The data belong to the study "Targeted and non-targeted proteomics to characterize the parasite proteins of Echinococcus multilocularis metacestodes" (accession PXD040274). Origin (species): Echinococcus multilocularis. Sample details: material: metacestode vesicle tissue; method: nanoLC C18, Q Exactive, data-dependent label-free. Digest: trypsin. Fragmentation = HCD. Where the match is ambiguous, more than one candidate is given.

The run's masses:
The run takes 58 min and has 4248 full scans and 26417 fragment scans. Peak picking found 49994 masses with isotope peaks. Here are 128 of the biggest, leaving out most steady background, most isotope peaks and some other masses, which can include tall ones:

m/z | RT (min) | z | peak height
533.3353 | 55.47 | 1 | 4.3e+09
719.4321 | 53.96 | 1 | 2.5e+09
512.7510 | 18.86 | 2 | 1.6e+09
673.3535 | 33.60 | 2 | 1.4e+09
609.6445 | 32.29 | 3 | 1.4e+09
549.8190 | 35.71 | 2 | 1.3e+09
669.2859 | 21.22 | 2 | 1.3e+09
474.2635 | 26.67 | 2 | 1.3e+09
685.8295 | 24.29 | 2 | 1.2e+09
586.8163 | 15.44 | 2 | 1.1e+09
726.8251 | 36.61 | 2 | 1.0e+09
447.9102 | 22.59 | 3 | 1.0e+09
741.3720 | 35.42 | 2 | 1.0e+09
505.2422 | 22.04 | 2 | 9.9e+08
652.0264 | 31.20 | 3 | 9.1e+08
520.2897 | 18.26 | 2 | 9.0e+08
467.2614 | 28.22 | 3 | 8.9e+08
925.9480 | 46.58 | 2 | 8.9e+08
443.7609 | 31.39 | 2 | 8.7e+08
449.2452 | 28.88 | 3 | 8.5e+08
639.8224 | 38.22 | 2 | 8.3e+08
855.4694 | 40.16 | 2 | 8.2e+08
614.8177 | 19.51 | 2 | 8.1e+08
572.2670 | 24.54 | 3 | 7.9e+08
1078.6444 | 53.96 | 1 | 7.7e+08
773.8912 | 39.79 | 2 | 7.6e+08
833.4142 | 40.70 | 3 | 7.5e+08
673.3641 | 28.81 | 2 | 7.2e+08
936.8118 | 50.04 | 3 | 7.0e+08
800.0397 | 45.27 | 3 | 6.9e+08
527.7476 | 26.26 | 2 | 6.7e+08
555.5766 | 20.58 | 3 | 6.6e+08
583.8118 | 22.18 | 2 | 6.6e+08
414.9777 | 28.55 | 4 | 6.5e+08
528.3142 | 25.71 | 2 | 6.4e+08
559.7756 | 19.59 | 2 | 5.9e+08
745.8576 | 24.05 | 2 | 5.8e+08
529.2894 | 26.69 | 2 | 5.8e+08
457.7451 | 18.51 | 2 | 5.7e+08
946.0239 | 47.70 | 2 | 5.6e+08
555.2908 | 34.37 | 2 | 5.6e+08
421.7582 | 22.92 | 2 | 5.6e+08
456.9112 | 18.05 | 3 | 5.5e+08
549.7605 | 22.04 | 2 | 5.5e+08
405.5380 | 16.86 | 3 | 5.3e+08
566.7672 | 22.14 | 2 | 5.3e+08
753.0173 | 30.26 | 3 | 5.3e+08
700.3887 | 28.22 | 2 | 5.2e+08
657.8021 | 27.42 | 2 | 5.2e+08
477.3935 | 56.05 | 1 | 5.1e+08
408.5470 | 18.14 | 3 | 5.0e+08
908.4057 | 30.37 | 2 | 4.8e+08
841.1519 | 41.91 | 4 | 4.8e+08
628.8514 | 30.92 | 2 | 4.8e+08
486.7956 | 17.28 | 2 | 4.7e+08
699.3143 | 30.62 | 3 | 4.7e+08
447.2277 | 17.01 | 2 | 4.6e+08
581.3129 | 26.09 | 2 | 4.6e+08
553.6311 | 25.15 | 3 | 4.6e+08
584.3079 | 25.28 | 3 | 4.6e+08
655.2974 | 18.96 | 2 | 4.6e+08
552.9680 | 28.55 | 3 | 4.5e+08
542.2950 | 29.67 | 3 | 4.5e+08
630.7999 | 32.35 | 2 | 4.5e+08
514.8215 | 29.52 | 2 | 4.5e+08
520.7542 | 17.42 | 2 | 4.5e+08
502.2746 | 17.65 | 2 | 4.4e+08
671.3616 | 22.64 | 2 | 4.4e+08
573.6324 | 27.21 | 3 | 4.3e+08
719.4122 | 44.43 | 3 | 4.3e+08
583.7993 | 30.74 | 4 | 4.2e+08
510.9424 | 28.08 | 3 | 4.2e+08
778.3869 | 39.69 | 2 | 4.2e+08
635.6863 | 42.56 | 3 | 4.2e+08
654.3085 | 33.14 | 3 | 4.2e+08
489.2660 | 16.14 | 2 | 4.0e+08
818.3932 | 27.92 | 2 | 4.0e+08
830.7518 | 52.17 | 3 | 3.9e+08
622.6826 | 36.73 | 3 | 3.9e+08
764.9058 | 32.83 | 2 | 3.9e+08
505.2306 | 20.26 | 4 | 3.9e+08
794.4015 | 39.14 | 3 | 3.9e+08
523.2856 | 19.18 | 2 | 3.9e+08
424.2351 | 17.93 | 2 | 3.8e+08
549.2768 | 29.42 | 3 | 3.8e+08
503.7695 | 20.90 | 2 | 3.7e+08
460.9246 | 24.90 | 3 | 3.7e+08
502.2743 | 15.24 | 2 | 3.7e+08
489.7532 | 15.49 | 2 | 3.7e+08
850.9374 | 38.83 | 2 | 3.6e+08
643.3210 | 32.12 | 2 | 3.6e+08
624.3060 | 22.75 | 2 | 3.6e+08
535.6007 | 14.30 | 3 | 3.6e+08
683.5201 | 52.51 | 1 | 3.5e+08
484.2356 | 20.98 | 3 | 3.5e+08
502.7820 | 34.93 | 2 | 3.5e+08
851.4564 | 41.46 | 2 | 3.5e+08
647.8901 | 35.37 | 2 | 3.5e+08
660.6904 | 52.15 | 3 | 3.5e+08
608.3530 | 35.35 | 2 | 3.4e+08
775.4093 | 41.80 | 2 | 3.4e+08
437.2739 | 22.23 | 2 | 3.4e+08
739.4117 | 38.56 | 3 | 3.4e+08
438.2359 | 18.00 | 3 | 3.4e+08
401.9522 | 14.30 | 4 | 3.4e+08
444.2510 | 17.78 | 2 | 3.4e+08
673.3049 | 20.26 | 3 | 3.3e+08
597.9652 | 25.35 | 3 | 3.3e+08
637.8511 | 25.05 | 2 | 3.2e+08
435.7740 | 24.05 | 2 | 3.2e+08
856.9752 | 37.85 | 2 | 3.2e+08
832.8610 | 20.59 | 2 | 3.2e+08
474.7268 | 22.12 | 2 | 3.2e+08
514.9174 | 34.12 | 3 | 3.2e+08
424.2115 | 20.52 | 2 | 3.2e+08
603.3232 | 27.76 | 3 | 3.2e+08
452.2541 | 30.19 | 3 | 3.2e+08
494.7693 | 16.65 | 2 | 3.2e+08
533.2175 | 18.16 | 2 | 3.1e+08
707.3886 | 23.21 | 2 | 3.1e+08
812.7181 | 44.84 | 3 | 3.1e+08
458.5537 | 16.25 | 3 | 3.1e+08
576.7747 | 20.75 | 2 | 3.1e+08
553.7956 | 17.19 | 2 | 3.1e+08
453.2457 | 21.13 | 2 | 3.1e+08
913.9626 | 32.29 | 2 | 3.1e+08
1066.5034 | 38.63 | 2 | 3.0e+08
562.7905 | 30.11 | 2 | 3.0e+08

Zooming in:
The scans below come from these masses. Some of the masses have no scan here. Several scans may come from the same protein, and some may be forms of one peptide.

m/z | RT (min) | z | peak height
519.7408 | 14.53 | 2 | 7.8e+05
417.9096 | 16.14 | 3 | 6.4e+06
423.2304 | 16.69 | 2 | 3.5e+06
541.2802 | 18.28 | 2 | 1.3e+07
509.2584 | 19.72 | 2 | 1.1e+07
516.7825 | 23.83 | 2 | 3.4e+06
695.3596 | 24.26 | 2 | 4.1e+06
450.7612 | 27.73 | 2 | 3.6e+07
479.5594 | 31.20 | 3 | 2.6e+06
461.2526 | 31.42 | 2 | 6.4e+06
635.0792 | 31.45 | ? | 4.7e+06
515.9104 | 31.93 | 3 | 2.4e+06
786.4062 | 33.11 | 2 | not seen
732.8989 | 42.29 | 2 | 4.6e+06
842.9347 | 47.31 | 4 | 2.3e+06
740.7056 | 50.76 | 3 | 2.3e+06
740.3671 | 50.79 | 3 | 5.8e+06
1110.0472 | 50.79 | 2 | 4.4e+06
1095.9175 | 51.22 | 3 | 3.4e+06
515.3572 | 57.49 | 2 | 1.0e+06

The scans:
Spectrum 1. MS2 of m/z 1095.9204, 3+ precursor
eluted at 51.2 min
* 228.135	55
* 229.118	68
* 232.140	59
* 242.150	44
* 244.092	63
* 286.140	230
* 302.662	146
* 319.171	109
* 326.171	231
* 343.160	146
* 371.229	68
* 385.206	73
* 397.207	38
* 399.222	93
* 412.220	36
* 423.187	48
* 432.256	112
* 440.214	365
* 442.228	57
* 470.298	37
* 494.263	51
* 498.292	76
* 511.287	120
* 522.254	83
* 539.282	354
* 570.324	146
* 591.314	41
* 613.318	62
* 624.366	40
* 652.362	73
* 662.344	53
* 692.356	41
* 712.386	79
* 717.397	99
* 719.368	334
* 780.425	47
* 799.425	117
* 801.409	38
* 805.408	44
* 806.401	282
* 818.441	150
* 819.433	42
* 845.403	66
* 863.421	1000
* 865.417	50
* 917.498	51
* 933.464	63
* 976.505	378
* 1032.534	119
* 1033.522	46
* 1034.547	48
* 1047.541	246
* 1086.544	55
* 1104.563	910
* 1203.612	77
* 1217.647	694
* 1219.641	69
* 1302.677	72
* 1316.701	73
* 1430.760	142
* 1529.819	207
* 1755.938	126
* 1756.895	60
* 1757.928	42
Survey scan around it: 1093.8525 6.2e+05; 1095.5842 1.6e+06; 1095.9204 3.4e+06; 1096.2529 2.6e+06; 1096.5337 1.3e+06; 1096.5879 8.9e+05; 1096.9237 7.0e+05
Putative peptide: GLDLVDVTFKDVQVPVENVLGALGSGTELSGR picked at isotope +1
Reliability: 99%
Also possible: none
Source protein: Acyl-CoA dehydrogenase family member 9, mitochondrial (EmuJ_000315200, A0A068Y0C9)
Assignments: y9 = 863.421 | y12 = 1104.563 | y13 = 1217.647 | y10 = 976.505 | internal PVEN = 440.214 | internal PVENV = 539.282 | y7 = 719.368 | y8 = 806.401 | y11 = 1047.541 | internal PVE = 326.171 | b3 = 286.140 | b14 = 1529.819 | internal DVQ = 343.160 | b13 = 1430.760 | y18 = 1755.938 | y4 = 432.256 | y3 = 319.171 | b4 = 399.222 | b7 = 712.386 | b11 = 1203.612 | b5 = 498.292 | internal PVENVL = 652.362 | a4 = 371.229 | internal LD = 229.118 | y9-H2O = 845.403 | internal EN = 244.092 | b6 = 613.318 | y2 = 232.140 | internal DVQV = 442.228 | y12-H2O = 1086.544 | internal VQ = 228.135 | y6 = 662.344 | b19++ = 1034.547 | internal LGA = 242.150 | a5 = 470.298

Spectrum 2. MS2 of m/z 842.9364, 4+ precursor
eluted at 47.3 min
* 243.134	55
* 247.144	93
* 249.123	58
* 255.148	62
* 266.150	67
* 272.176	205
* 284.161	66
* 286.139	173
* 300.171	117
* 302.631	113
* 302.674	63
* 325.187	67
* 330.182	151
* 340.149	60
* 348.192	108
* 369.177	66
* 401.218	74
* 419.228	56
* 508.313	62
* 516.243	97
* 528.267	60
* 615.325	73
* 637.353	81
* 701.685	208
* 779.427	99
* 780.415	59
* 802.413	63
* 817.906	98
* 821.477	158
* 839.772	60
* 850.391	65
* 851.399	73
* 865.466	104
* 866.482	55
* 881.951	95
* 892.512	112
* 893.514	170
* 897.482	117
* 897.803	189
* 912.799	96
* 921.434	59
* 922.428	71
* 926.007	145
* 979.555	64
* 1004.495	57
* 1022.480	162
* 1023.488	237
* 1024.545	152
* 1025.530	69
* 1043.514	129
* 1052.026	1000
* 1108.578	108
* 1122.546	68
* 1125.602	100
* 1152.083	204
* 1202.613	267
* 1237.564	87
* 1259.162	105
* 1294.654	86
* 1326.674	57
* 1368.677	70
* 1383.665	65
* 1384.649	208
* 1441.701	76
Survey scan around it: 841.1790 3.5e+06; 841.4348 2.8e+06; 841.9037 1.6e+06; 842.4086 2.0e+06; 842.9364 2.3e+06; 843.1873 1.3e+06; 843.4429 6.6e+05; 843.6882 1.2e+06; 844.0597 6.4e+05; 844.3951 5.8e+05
Putative peptide: ADVFTVFALTSIPNEKGENEDRLSAFLVER picked at isotope +1
Reliability: 90%
Also possible: none
Source protein: Acyl-CoA dehydrogenase family member 9, mitochondrial (EmuJ_000315200, A0A068Y0C9)
Assignments: y18++ = 1052.026 | y21++ = 1202.613 | y18+++ = 701.685 | y20++ = 1152.083 | b3 = 286.139 | internal VFT-H2O = 330.182 | y18-NH3++ = 1043.514 | internal VFT = 348.192 | y19++ = 1108.578 | y22++ = 1259.162 | y14++ = 817.906 | b5-H2O = 516.243 | y15++ = 881.951 | y23++ = 1294.654 | b6-H2O = 615.325 | internal IPN = 325.187 | y22+++ = 839.772 | internal TVFA = 419.228

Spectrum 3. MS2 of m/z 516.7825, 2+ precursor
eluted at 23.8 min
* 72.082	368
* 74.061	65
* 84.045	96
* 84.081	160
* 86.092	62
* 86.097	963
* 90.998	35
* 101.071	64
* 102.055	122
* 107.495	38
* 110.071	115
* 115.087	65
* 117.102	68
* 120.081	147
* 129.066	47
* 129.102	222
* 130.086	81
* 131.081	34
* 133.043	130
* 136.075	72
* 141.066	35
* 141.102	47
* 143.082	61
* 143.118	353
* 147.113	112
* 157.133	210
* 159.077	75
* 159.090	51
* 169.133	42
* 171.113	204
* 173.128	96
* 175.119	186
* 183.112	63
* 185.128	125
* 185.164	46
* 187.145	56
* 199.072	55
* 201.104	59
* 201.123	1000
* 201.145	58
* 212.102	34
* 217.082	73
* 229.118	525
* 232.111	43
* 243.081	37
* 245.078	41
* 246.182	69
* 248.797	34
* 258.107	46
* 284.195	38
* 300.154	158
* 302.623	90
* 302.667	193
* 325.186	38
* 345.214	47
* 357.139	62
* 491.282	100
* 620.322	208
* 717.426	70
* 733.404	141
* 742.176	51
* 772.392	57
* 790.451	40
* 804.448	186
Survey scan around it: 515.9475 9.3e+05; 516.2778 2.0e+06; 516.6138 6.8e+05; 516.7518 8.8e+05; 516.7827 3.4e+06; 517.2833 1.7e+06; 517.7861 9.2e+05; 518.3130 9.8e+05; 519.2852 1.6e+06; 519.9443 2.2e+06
Putative peptide: DLAIESSAVK
Reliability: 99%
Also possible: none
Source protein: Acyl-CoA dehydrogenase family member 9, mitochondrial (EmuJ_000315200, A0A068Y0C9)
Assignments: a2 = 201.123 | immonium L/I = 86.097 | b2 = 229.118 | immonium V = 72.082 | internal AV-CO = 143.118 | y1-H2O = 129.102 | internal LA-CO = 157.133 | y6 = 620.322 | internal AV = 171.113 | y8 = 804.448 | immonium K-NH3 = 84.081 | b3 = 300.154 | y7 = 733.404 | internal LA = 185.128 | immonium E = 102.055 | y1 = 147.113 | y5 = 491.282 | immonium E-H2O = 84.045 | y1-NH3 = 130.086 | internal SA = 159.077 | internal ES = 217.082 | y2 = 246.182 | internal ES-H2O = 199.072 | internal SA-H2O = 141.066 | internal SA-CO = 131.081

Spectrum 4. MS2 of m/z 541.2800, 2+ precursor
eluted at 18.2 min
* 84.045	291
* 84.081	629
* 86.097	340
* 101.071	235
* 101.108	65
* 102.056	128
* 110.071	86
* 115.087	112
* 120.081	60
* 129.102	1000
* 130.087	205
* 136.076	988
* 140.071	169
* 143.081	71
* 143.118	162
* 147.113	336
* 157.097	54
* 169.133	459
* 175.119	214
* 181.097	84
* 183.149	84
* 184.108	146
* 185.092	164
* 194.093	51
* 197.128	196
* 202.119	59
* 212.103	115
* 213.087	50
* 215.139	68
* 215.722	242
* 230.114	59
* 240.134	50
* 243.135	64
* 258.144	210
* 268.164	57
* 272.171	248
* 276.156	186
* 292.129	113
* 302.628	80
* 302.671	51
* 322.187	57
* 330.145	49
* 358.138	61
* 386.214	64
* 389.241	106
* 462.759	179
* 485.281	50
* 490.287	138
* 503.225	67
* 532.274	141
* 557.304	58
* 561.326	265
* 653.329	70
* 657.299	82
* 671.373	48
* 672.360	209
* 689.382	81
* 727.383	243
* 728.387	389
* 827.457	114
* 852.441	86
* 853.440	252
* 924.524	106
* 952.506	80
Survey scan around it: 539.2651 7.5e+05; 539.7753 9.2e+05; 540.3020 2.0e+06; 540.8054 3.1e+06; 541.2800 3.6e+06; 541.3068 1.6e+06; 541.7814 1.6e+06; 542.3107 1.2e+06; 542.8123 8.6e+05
Putative peptide: QTYQATLEK
Reliability: 99%
Also possible: none
Source protein: Tropomyosin 2 (tpm2, B8ZWJ6)
Assignments: y1-H2O = 129.102 | immonium Y = 136.076 | immonium K-NH3 = 84.081 | immonium L/I = 86.097 | y1 = 147.113 | immonium E-H2O = 84.045 | y5 = 561.326 | a1 = 101.071 | y2-H2O = 258.144 | y6-NH3 = 672.360 | y1-NH3 = 130.087 | y2 = 276.156 | prec-H2O++ = 532.274 | y4 = 490.287 | immonium E = 102.056 | b2-H2O = 212.103 | y3 = 389.241 | y7 = 852.441 | y6 = 689.382 | b4-H2O = 503.225 | immonium K = 101.108 | b2 = 230.114 | a2 = 202.119 | b2-NH3 = 213.087 | y6-H2O = 671.373

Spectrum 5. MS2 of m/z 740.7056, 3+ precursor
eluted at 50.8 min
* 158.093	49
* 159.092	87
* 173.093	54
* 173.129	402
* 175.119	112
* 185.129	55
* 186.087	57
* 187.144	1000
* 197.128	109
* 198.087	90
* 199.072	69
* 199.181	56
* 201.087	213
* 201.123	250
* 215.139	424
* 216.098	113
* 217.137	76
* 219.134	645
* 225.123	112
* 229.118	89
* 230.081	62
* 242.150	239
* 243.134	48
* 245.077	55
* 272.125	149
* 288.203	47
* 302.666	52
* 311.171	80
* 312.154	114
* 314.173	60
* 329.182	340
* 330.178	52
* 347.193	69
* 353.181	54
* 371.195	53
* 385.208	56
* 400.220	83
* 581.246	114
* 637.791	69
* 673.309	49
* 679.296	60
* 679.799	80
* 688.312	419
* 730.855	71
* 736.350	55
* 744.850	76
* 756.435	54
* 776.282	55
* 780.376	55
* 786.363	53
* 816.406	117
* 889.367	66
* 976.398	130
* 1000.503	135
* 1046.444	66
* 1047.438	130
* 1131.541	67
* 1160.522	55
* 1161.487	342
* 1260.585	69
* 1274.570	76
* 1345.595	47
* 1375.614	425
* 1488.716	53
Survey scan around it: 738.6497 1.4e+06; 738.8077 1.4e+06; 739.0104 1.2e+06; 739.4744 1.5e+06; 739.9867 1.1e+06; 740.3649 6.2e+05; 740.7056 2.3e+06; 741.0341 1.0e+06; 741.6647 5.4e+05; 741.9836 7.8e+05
Putative peptide: TLNASLREDMEDIAAELQSI picked at isotope +1
Reliability: 90%
Also possible: none
Source protein: Tropomyosin 2 (tpm2, B8ZWJ6)
Assignments: a2 = 187.144 | y2 = 219.134 | b12 = 1375.614 | b2 = 215.139 | b12++ = 688.312 | b3 = 329.182 | y2-H2O = 201.123 | internal LQ = 242.150 | internal AE = 201.087 | internal AAE = 272.125 | b9 = 1000.503 | b3-NH3 = 312.154 | internal QS = 216.098 | internal EL-H2O = 225.123 | b2-H2O = 197.128 | internal QS-H2O = 198.087 | internal DI = 229.118 | b4 = 400.220 | b3-H2O = 311.171 | b12-NH3++ = 679.799 | b13++ = 744.850 | y3 = 347.193 | b11 = 1260.585 | b10 = 1131.541 | b12-H2O++ = 679.296 | internal AEL = 314.173 | internal NA = 186.087 | internal IAAE = 385.208 | b13-NH3++ = 736.350 | internal IA = 185.129 | internal ED = 245.077 | b14++ = 780.376 | b7 = 756.435 | internal ELQ-H2O = 353.181 | internal AE-CO = 173.093 | b13 = 1488.716 | internal ELQ = 371.195 | internal NA-CO = 158.093 | internal EL = 243.134

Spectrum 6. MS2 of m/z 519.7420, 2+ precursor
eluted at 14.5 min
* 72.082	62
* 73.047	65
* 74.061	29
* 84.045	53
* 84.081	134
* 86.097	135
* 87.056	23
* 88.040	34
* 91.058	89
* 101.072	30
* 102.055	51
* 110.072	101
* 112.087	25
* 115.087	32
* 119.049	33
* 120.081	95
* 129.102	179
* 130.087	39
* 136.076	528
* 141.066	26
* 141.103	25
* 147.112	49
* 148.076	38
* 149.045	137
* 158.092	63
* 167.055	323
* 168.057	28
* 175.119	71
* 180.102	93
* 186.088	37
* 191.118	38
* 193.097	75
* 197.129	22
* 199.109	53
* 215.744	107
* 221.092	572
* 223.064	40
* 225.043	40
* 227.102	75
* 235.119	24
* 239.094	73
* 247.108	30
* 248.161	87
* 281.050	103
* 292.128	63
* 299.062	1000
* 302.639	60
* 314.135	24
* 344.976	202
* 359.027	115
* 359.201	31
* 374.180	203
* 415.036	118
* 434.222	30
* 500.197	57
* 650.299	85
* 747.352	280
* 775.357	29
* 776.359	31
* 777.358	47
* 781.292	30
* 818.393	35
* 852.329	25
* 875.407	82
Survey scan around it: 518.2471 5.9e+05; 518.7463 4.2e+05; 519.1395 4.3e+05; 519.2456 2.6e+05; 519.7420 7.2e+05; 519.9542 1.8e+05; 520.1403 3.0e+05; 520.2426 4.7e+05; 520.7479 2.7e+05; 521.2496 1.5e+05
Putative peptide: YGAPESGETK
Reliability: 99%
Also possible: none
Source protein: Tubulin-specific chaperone E (EmuJ_000325100, A0A068XV48)
Assignments: b2 = 221.092 | immonium Y = 136.076 | y7 = 747.352 | y7++ = 374.180 | y1-H2O = 129.102 | immonium K-NH3 = 84.081 | y2 = 248.161 | y6 = 650.299 | y9 = 875.407 | a2 = 193.097 | b3 = 292.128 | internal PESGE = 500.197 | immonium E-H2O = 84.045 | immonium E = 102.055 | y1 = 147.112 | y1-NH3 = 130.087 | y8 = 818.393 | y4 = 434.222 | immonium T = 74.061 | internal PES = 314.135

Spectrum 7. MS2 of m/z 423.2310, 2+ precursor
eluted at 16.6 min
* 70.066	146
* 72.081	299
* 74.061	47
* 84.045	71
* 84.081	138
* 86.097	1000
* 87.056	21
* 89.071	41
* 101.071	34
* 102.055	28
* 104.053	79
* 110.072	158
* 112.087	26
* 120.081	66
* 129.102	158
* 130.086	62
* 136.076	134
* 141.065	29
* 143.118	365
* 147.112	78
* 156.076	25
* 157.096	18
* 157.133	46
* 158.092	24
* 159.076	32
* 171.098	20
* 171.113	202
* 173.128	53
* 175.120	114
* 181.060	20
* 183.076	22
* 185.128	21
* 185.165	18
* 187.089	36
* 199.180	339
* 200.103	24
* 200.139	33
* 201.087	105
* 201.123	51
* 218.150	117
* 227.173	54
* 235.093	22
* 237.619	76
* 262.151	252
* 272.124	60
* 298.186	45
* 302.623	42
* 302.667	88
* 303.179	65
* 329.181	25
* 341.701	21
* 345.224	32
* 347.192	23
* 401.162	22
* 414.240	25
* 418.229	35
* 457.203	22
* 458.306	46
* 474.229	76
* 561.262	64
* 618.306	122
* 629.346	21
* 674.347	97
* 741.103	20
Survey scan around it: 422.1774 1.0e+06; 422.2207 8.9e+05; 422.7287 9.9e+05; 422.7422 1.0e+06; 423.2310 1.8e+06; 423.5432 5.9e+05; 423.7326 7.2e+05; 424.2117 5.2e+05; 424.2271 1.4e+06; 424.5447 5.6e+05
Putative peptide: AVLSPDSR picked at isotope +1
Reliability: 98%
Also possible: none
Source protein: Acyl-CoA dehydrogenase family member 9, mitochondrial (EmuJ_000315200, A0A068Y0C9)
Assignments: immonium L/I = 86.097 | a2 = 143.118 | immonium V = 72.081 | y2 = 262.151 | b2 = 171.113 | immonium P = 70.066 | y1 = 175.120 | y6 = 674.347 | y4++ = 237.619 | y4 = 474.229 | y5 = 561.262 | internal LS-CO = 173.128 | internal LS = 201.123 | immonium R-NH3 = 112.087 | y1-NH3 = 158.092 | y4-NH3 = 457.203

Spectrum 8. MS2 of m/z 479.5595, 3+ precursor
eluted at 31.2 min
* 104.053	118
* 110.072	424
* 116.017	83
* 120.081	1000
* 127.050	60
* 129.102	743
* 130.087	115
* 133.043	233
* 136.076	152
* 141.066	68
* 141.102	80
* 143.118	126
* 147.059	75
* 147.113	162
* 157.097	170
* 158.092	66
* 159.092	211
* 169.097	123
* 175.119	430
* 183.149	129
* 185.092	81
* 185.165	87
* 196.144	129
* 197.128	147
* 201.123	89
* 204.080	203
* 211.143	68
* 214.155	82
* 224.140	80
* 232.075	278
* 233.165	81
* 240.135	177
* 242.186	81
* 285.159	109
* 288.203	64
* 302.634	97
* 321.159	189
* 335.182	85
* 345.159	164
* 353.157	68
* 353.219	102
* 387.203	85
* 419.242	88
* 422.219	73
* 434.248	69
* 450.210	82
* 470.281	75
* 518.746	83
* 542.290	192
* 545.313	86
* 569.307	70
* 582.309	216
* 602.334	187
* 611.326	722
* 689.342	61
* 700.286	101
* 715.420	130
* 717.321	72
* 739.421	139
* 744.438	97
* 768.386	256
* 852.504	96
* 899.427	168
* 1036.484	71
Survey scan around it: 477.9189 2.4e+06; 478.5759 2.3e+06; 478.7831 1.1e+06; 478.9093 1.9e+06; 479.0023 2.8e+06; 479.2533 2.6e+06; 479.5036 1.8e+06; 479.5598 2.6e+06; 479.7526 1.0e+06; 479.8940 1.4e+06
Putative peptide: SPSQHMWYMLR picked at isotope +1
Reliability: 99%
Also possible: none
Source protein: Acyl-CoA dehydrogenase family member 9, mitochondrial (EmuJ_000315200, A0A068Y0C9)
Assignments: y1 = 175.119 | immonium H = 110.072 | y5 = 768.386 | y4 = 582.309 | immonium W = 159.092 | a2 = 157.097 | y6 = 899.427 | immonium Y = 136.076 | immonium M = 104.053 | y3 = 419.242 | y7++ = 518.746 | internal PSQH = 450.210 | b2 = 185.092 | y7 = 1036.484 | internal SQH = 353.157 | y1-NH3 = 158.092 | y2 = 288.203

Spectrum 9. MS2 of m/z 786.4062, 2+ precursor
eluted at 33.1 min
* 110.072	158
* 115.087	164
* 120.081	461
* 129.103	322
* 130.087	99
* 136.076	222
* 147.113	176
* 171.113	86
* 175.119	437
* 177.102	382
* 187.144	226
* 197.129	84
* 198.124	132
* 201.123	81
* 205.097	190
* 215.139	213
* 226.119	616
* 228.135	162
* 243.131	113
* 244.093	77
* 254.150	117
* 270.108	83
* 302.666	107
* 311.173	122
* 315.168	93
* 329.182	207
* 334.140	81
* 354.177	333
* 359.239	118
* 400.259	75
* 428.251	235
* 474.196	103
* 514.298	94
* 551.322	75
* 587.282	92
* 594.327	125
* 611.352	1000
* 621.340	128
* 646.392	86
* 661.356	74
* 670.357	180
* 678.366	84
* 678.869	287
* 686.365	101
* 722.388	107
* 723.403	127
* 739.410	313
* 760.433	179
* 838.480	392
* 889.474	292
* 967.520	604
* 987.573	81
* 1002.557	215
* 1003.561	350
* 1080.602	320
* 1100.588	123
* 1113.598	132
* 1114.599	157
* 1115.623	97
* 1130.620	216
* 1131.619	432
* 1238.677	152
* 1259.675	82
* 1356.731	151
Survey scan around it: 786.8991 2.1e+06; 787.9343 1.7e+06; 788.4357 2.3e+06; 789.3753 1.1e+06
Putative peptide: GFEGTIEVQPPLER
Reliability: 99%
Also possible: none
Source protein: Acyl-CoA dehydrogenase family member 9, mitochondrial (EmuJ_000315200, A0A068Y0C9)
Assignments: y5 = 611.352 | y8 = 967.520 | immonium F = 120.081 | y1 = 175.119 | y7 = 838.480 | a2 = 177.102 | y9 = 1080.602 | y6 = 739.410 | b2 = 205.097 | y11 = 1238.677 | y5-NH3 = 594.327 | y6-NH3 = 722.388 | b5-H2O = 474.196 | y4 = 514.298 | b6-H2O = 587.282 | b3 = 334.140

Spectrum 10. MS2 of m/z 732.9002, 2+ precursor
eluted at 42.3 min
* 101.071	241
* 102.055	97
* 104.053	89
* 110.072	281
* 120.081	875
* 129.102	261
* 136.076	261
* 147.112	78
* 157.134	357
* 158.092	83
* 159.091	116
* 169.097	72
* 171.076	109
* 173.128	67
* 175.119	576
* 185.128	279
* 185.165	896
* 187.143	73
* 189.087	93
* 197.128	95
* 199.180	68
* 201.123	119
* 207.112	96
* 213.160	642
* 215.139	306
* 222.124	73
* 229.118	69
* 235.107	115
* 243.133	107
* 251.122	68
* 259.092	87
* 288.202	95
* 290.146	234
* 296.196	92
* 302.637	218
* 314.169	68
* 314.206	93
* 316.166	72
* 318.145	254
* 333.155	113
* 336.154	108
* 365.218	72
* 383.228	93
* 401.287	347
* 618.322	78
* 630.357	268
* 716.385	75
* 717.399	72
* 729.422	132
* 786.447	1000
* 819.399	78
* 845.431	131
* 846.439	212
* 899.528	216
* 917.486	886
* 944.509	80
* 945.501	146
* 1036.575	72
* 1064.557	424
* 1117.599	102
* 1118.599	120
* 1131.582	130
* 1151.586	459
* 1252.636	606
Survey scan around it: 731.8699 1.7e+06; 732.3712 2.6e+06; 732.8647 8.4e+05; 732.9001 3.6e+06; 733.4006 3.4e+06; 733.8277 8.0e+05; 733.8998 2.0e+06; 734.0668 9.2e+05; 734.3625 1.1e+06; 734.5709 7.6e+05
Putative peptide: VLTSFMGVNDLLR
Reliability: 99%
Also possible: none
Source protein: Acyl-CoA dehydrogenase family member 9, mitochondrial (EmuJ_000315200, A0A068Y0C9)
Assignments: y7 = 786.447 | a2 = 185.165 | y8 = 917.486 | immonium F = 120.081 | b2 = 213.160 | y11 = 1252.636 | y1 = 175.119 | y10 = 1151.586 | y9 = 1064.557 | y3 = 401.287 | internal LT = 215.139 | y5 = 630.357 | internal TSF-H2O = 318.145 | y6 = 729.422 | internal DL-CO = 201.123 | internal SF = 235.107 | internal TS-H2O = 171.076 | internal TSF = 336.154 | internal SF-CO = 207.112 | y2 = 288.202 | internal LT-H2O = 197.128 | internal TS = 189.087 | b3 = 314.206 | b4-H2O = 383.228 | b3-H2O = 296.196 | immonium M = 104.053 | y1-NH3 = 158.092 | internal LT-CO = 187.143 | y6++ = 365.218 | internal DL = 229.118

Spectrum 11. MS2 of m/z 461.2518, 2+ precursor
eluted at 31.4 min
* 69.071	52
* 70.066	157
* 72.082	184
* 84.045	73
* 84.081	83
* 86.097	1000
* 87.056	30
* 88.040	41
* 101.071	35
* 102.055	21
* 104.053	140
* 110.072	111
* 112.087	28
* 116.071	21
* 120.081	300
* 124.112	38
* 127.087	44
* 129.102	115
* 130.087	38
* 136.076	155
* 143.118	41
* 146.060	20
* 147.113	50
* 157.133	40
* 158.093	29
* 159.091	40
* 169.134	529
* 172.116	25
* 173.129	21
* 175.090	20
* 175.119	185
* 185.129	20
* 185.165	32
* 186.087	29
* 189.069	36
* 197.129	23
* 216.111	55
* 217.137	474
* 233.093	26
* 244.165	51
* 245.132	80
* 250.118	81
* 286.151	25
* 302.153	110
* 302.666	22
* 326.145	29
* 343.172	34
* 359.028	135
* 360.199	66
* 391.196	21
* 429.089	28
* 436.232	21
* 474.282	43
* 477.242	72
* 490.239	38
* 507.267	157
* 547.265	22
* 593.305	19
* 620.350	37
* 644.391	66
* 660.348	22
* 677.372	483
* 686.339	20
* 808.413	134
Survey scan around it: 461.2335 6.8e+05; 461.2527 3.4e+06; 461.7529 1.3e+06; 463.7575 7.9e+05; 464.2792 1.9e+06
Putative peptide: IMGLFGQR
Reliability: 99%
Also possible: none
Source protein: Acyl-CoA dehydrogenase family member 9, mitochondrial (EmuJ_000315200, A0A068Y0C9)
Assignments: immonium L/I = 86.097 | y6 = 677.372 | a2 = 217.137 | immonium F = 120.081 | y1 = 175.119 | y4 = 507.267 | immonium M = 104.053 | y7 = 808.413 | b3 = 302.153 | b2 = 245.132 | immonium Q-NH3 = 84.045 | y3 = 360.199 | y4-NH3 = 490.239 | y5 = 620.350 | internal MG = 189.069 | immonium Q = 101.071 | y3-NH3 = 343.172 | y1-NH3 = 158.093 | internal GQ = 186.087 | immonium R-NH3 = 112.087 | y2-NH3 = 286.151 | y6-NH3 = 660.348

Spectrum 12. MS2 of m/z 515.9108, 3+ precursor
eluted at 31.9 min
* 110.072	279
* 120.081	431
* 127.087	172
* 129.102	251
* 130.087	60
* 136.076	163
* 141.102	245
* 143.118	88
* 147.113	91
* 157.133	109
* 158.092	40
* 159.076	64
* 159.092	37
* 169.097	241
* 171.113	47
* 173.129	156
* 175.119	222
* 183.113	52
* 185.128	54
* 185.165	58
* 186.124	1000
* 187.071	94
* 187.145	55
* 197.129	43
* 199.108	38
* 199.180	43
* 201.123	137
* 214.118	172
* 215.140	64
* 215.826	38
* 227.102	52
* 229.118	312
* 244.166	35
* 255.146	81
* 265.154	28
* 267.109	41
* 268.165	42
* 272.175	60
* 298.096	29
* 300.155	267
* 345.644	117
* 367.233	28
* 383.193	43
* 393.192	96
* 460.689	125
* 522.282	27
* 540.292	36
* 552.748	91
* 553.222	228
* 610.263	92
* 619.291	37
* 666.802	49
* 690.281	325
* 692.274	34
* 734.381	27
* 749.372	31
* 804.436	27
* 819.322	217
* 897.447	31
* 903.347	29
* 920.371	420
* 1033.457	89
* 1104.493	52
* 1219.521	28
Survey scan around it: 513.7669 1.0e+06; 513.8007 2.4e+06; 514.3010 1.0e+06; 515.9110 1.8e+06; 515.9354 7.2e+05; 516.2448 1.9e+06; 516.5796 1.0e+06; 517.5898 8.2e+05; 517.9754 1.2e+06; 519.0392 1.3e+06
Putative peptide: NVLDALTEHC[Carbamidomethyl]SMR
Reliability: 99%
Also possible: none
Source protein: Acyl-CoA dehydrogenase family member 9, mitochondrial (EmuJ_000315200, A0A068Y0C9)
Assignments: a2 = 186.124 | y7 = 920.371 | y5 = 690.281 | internal LD = 229.118 | immonium H = 110.072 | internal LDA = 300.155 | y4 = 553.222 | y1 = 175.119 | y6 = 819.322 | b2 = 214.118 | internal LD-CO = 201.123 | y7++ = 460.689 | y5++ = 345.644 | internal AL-CO = 157.133 | y3 = 393.192 | internal DA = 187.071 | y10++ = 610.263 | y9++ = 552.748 | y8 = 1033.457 | internal DA-CO = 159.076 | internal LT = 215.140 | internal LT-CO = 187.145 | internal AL = 185.128 | y9 = 1104.493 | y11++ = 666.802 | internal LT-H2O = 197.129 | internal EH = 267.109 | y1-NH3 = 158.092 | y7-NH3 = 903.347 | internal HC[Carbamidomethyl] = 298.096 | y10 = 1219.521

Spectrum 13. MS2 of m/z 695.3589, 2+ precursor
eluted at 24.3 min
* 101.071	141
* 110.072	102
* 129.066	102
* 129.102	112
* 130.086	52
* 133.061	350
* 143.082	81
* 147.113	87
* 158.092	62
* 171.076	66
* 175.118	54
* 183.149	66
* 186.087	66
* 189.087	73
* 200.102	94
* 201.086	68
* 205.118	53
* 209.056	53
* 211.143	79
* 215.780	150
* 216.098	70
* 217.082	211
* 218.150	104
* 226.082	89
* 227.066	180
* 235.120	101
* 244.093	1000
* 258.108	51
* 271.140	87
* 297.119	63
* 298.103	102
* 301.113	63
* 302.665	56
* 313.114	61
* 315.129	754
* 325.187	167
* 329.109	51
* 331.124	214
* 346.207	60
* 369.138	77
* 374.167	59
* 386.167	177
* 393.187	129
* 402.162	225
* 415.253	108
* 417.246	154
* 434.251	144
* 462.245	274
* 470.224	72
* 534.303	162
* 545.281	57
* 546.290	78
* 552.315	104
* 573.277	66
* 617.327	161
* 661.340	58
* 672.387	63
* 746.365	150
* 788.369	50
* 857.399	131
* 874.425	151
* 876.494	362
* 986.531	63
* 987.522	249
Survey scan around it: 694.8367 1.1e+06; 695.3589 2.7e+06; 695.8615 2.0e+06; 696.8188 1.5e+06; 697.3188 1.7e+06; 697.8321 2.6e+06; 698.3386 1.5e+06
Putative peptide: DQAAQPVQHPISV
Reliability: 99%
Also possible: none
Source protein: Expressed conserved protein (EmuJ_000412400, A0A068Y3D4)
Assignments: b2 = 244.093 | b3 = 315.129 | y8 = 876.494 | internal PVQH = 462.245 | y9-NH3 = 987.522 | b2-NH3 = 227.066 | b4 = 386.167 | internal QPV = 325.187 | y5-H2O = 534.303 | immonium Q = 101.071 | y4 = 415.253 | y5 = 552.315 | immonium H = 110.072 | b3-NH3 = 298.103 | internal HP = 235.120 | internal QA = 200.102 | b2-H2O = 226.082 | internal QAA = 271.140 | internal AA = 143.082 | internal PI = 211.143 | b4-NH3 = 369.138 | a2 = 216.098 | internal PI-CO = 183.149 | internal PVQHPI = 672.387 | b3-H2O = 297.119 | y2 = 205.118
Probable co-eluting peptide: TDNALQEAEAQAK (2+), giving y1 = 147.113 | b2 = 217.082 | y2 = 218.150 | b3 = 331.124 | y3 = 346.207 | b4 = 402.162 | y4 = 417.246 | y5 = 546.290 | y6 = 617.327 | y7 = 746.365 | y8 = 874.425

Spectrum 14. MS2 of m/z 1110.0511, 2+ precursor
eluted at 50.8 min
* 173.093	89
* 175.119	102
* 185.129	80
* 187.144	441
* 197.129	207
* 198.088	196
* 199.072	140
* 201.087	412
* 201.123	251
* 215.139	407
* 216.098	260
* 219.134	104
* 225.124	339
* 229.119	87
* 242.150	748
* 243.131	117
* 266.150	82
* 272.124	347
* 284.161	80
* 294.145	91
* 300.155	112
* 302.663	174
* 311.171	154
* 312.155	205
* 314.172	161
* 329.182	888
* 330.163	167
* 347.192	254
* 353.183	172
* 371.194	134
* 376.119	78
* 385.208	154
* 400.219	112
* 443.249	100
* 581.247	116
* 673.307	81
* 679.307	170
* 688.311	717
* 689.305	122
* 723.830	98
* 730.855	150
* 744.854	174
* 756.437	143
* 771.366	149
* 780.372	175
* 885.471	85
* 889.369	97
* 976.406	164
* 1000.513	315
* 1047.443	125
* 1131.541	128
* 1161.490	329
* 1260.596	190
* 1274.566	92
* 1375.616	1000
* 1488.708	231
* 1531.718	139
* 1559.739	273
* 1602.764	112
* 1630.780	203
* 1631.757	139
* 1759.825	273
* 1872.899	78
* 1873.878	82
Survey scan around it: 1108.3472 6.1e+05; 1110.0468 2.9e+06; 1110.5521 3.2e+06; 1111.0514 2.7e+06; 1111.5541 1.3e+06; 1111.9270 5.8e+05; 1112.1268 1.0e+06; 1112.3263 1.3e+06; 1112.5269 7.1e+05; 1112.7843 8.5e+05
Putative peptide: TLNASLREDMEDIAAELQSI
Reliability: 99%
Also possible: none
Source protein: Tropomyosin 2 (tpm2, B8ZWJ6)
Assignments: b12 = 1375.616 | b3 = 329.182 | internal LQ = 242.150 | b12++ = 688.311 | a2 = 187.144 | internal AE = 201.087 | b2 = 215.139 | internal AAE = 272.124 | b9 = 1000.513 | b16 = 1759.825 | b14 = 1559.739 | internal QS = 216.098 | y3 = 347.192 | y2-H2O = 201.123 | b13 = 1488.708 | b2-H2O = 197.129 | b3-NH3 = 312.155 | b15 = 1630.780 | internal QS-H2O = 198.088 | b11 = 1260.596 | b14++ = 780.372 | b13++ = 744.854 | internal ELQ-H2O = 353.183 | b12-H2O++ = 679.307 | y3-NH3 = 330.163 | internal AEL = 314.172 | b3-H2O = 311.171 | internal IAAE = 385.208 | b14-H2O++ = 771.366 | b7 = 756.437 | internal ELQ = 371.194 | b10 = 1131.541 | b4 = 400.219 | internal DIA = 300.155 | y2 = 219.134 | y4-NH3 = 443.249 | internal AE-CO = 173.093 | internal DI = 229.119 | b8 = 885.471 | y17-NH3 = 1873.878 | internal IA = 185.129 | b17 = 1872.899 | internal EDM = 376.119

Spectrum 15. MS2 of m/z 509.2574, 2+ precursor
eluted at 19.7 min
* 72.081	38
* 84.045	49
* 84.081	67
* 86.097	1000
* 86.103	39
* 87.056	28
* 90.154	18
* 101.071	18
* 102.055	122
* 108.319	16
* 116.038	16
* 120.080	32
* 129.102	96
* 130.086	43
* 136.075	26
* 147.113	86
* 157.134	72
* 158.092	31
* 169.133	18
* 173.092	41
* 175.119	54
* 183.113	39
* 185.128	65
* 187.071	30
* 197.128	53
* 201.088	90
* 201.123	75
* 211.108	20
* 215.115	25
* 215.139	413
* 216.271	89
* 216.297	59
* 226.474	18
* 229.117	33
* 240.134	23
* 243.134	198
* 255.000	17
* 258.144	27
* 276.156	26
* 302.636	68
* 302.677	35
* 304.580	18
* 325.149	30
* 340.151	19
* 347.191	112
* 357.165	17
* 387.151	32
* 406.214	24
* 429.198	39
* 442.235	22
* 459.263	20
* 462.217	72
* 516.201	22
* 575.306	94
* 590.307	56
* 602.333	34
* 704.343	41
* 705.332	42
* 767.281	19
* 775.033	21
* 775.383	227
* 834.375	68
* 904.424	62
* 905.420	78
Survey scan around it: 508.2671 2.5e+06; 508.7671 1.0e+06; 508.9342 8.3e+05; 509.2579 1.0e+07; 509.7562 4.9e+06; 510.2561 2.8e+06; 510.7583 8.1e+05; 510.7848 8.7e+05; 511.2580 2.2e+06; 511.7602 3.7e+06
Putative peptide: LEAELDAEK
Reliability: 99%
Also possible: none
Source protein: Tropomyosin 2 (tpm2, B8ZWJ6)
Assignments: immonium L/I = 86.097 | a2 = 215.139 | y7 = 775.383 | b2 = 243.134 | immonium E = 102.055 | y3 = 347.191 | y1-H2O = 129.102 | y5 = 575.306 | internal EA = 201.088 | y1 = 147.113 | internal LD-CO = 201.123 | y4 = 462.217 | immonium K-NH3 = 84.081 | y8 = 904.424 | immonium E-H2O = 84.045 | y1-NH3 = 130.086 | internal EA-CO = 173.092 | y6 = 704.343 | internal LD = 229.117 | internal DA = 187.071 | y2-H2O = 258.144 | y2 = 276.156
Probable co-eluting peptide: IAEDMVNAR (2+), giving y1 = 175.119 | b2 = 185.128 | b4 = 429.198 | y4 = 459.263 | y5 = 590.307 | y6 = 705.332 | y7 = 834.375 | y8 = 905.420

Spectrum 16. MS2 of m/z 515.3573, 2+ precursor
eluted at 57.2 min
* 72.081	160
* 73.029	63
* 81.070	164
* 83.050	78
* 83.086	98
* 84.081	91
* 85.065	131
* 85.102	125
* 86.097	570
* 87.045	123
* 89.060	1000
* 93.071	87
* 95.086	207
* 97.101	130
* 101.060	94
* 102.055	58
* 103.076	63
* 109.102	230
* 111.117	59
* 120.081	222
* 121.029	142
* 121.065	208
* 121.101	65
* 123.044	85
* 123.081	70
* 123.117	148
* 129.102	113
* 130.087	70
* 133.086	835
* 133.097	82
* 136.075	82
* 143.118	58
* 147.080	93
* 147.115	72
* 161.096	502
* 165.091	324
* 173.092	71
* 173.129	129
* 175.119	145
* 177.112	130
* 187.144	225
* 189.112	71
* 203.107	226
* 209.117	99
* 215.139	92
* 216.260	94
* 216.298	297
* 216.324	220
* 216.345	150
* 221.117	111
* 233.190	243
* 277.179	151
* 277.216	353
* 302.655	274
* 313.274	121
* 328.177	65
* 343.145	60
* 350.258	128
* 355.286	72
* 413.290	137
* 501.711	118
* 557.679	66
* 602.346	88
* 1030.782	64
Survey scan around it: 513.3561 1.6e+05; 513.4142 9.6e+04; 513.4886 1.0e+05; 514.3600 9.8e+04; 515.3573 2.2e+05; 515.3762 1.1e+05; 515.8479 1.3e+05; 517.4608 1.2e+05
Putative peptide: no reliable match

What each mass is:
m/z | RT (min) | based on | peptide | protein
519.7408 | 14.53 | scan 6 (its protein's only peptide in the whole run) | YGAPESGETK | Tubulin-specific chaperone E (A0A068XV48) (rests on one peptide)
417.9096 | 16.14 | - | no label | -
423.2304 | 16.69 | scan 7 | AVLSPDSR picked at isotope +1 | Acyl-CoA dehydrogenase family member 9, mitochondrial (A0A068Y0C9)
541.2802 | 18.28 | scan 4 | QTYQATLEK | tpm2
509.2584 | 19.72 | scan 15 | LEAELDAEK | tpm2
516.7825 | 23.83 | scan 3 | DLAIESSAVK | Acyl-CoA dehydrogenase family member 9, mitochondrial (A0A068Y0C9)
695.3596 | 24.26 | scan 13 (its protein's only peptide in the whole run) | DQAAQPVQHPISV | Expressed conserved protein (A0A068Y3D4) (rests on one peptide)
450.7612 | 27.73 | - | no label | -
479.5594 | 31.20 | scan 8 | SPSQHMWYMLR picked at isotope +1 | Acyl-CoA dehydrogenase family member 9, mitochondrial (A0A068Y0C9)
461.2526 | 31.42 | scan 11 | IMGLFGQR | Acyl-CoA dehydrogenase family member 9, mitochondrial (A0A068Y0C9)
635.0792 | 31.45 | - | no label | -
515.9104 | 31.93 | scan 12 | NVLDALTEHC[Carbamidomethyl]SMR | Acyl-CoA dehydrogenase family member 9, mitochondrial (A0A068Y0C9)
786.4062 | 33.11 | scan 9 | GFEGTIEVQPPLER | Acyl-CoA dehydrogenase family member 9, mitochondrial (A0A068Y0C9)
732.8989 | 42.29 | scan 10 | VLTSFMGVNDLLR | Acyl-CoA dehydrogenase family member 9, mitochondrial (A0A068Y0C9)
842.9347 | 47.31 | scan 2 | ADVFTVFALTSIPNEKGENEDRLSAFLVER picked at isotope +1 | Acyl-CoA dehydrogenase family member 9, mitochondrial (A0A068Y0C9)
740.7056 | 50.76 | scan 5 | TLNASLREDMEDIAAELQSI picked at isotope +1 | tpm2
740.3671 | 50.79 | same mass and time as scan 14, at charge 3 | TLNASLREDMEDIAAELQSI | tpm2
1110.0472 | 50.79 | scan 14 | TLNASLREDMEDIAAELQSI | tpm2
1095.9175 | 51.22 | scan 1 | GLDLVDVTFKDVQVPVENVLGALGSGTELSGR picked at isotope +1 | Acyl-CoA dehydrogenase family member 9, mitochondrial (A0A068Y0C9)
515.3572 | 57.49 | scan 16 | no label | -

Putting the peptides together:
- Scans 1, 2, 3, 7, 8, 9, 10, 11 and 12: 9 peptides of Acyl-CoA dehydrogenase family member 9, mitochondrial (EmuJ_000315200, A0A068Y0C9). These scans cover residues 134-141, 227-234, 251-294, 299-330, 349-361, 406-415, 453-465 and 489-499 of its 669 residues.
- Scans 4, 5, 14 and 15: 3 peptides of Tropomyosin 2 (tpm2, B8ZWJ6). These scans cover residues 186-194 and 223-251 of its 251 residues.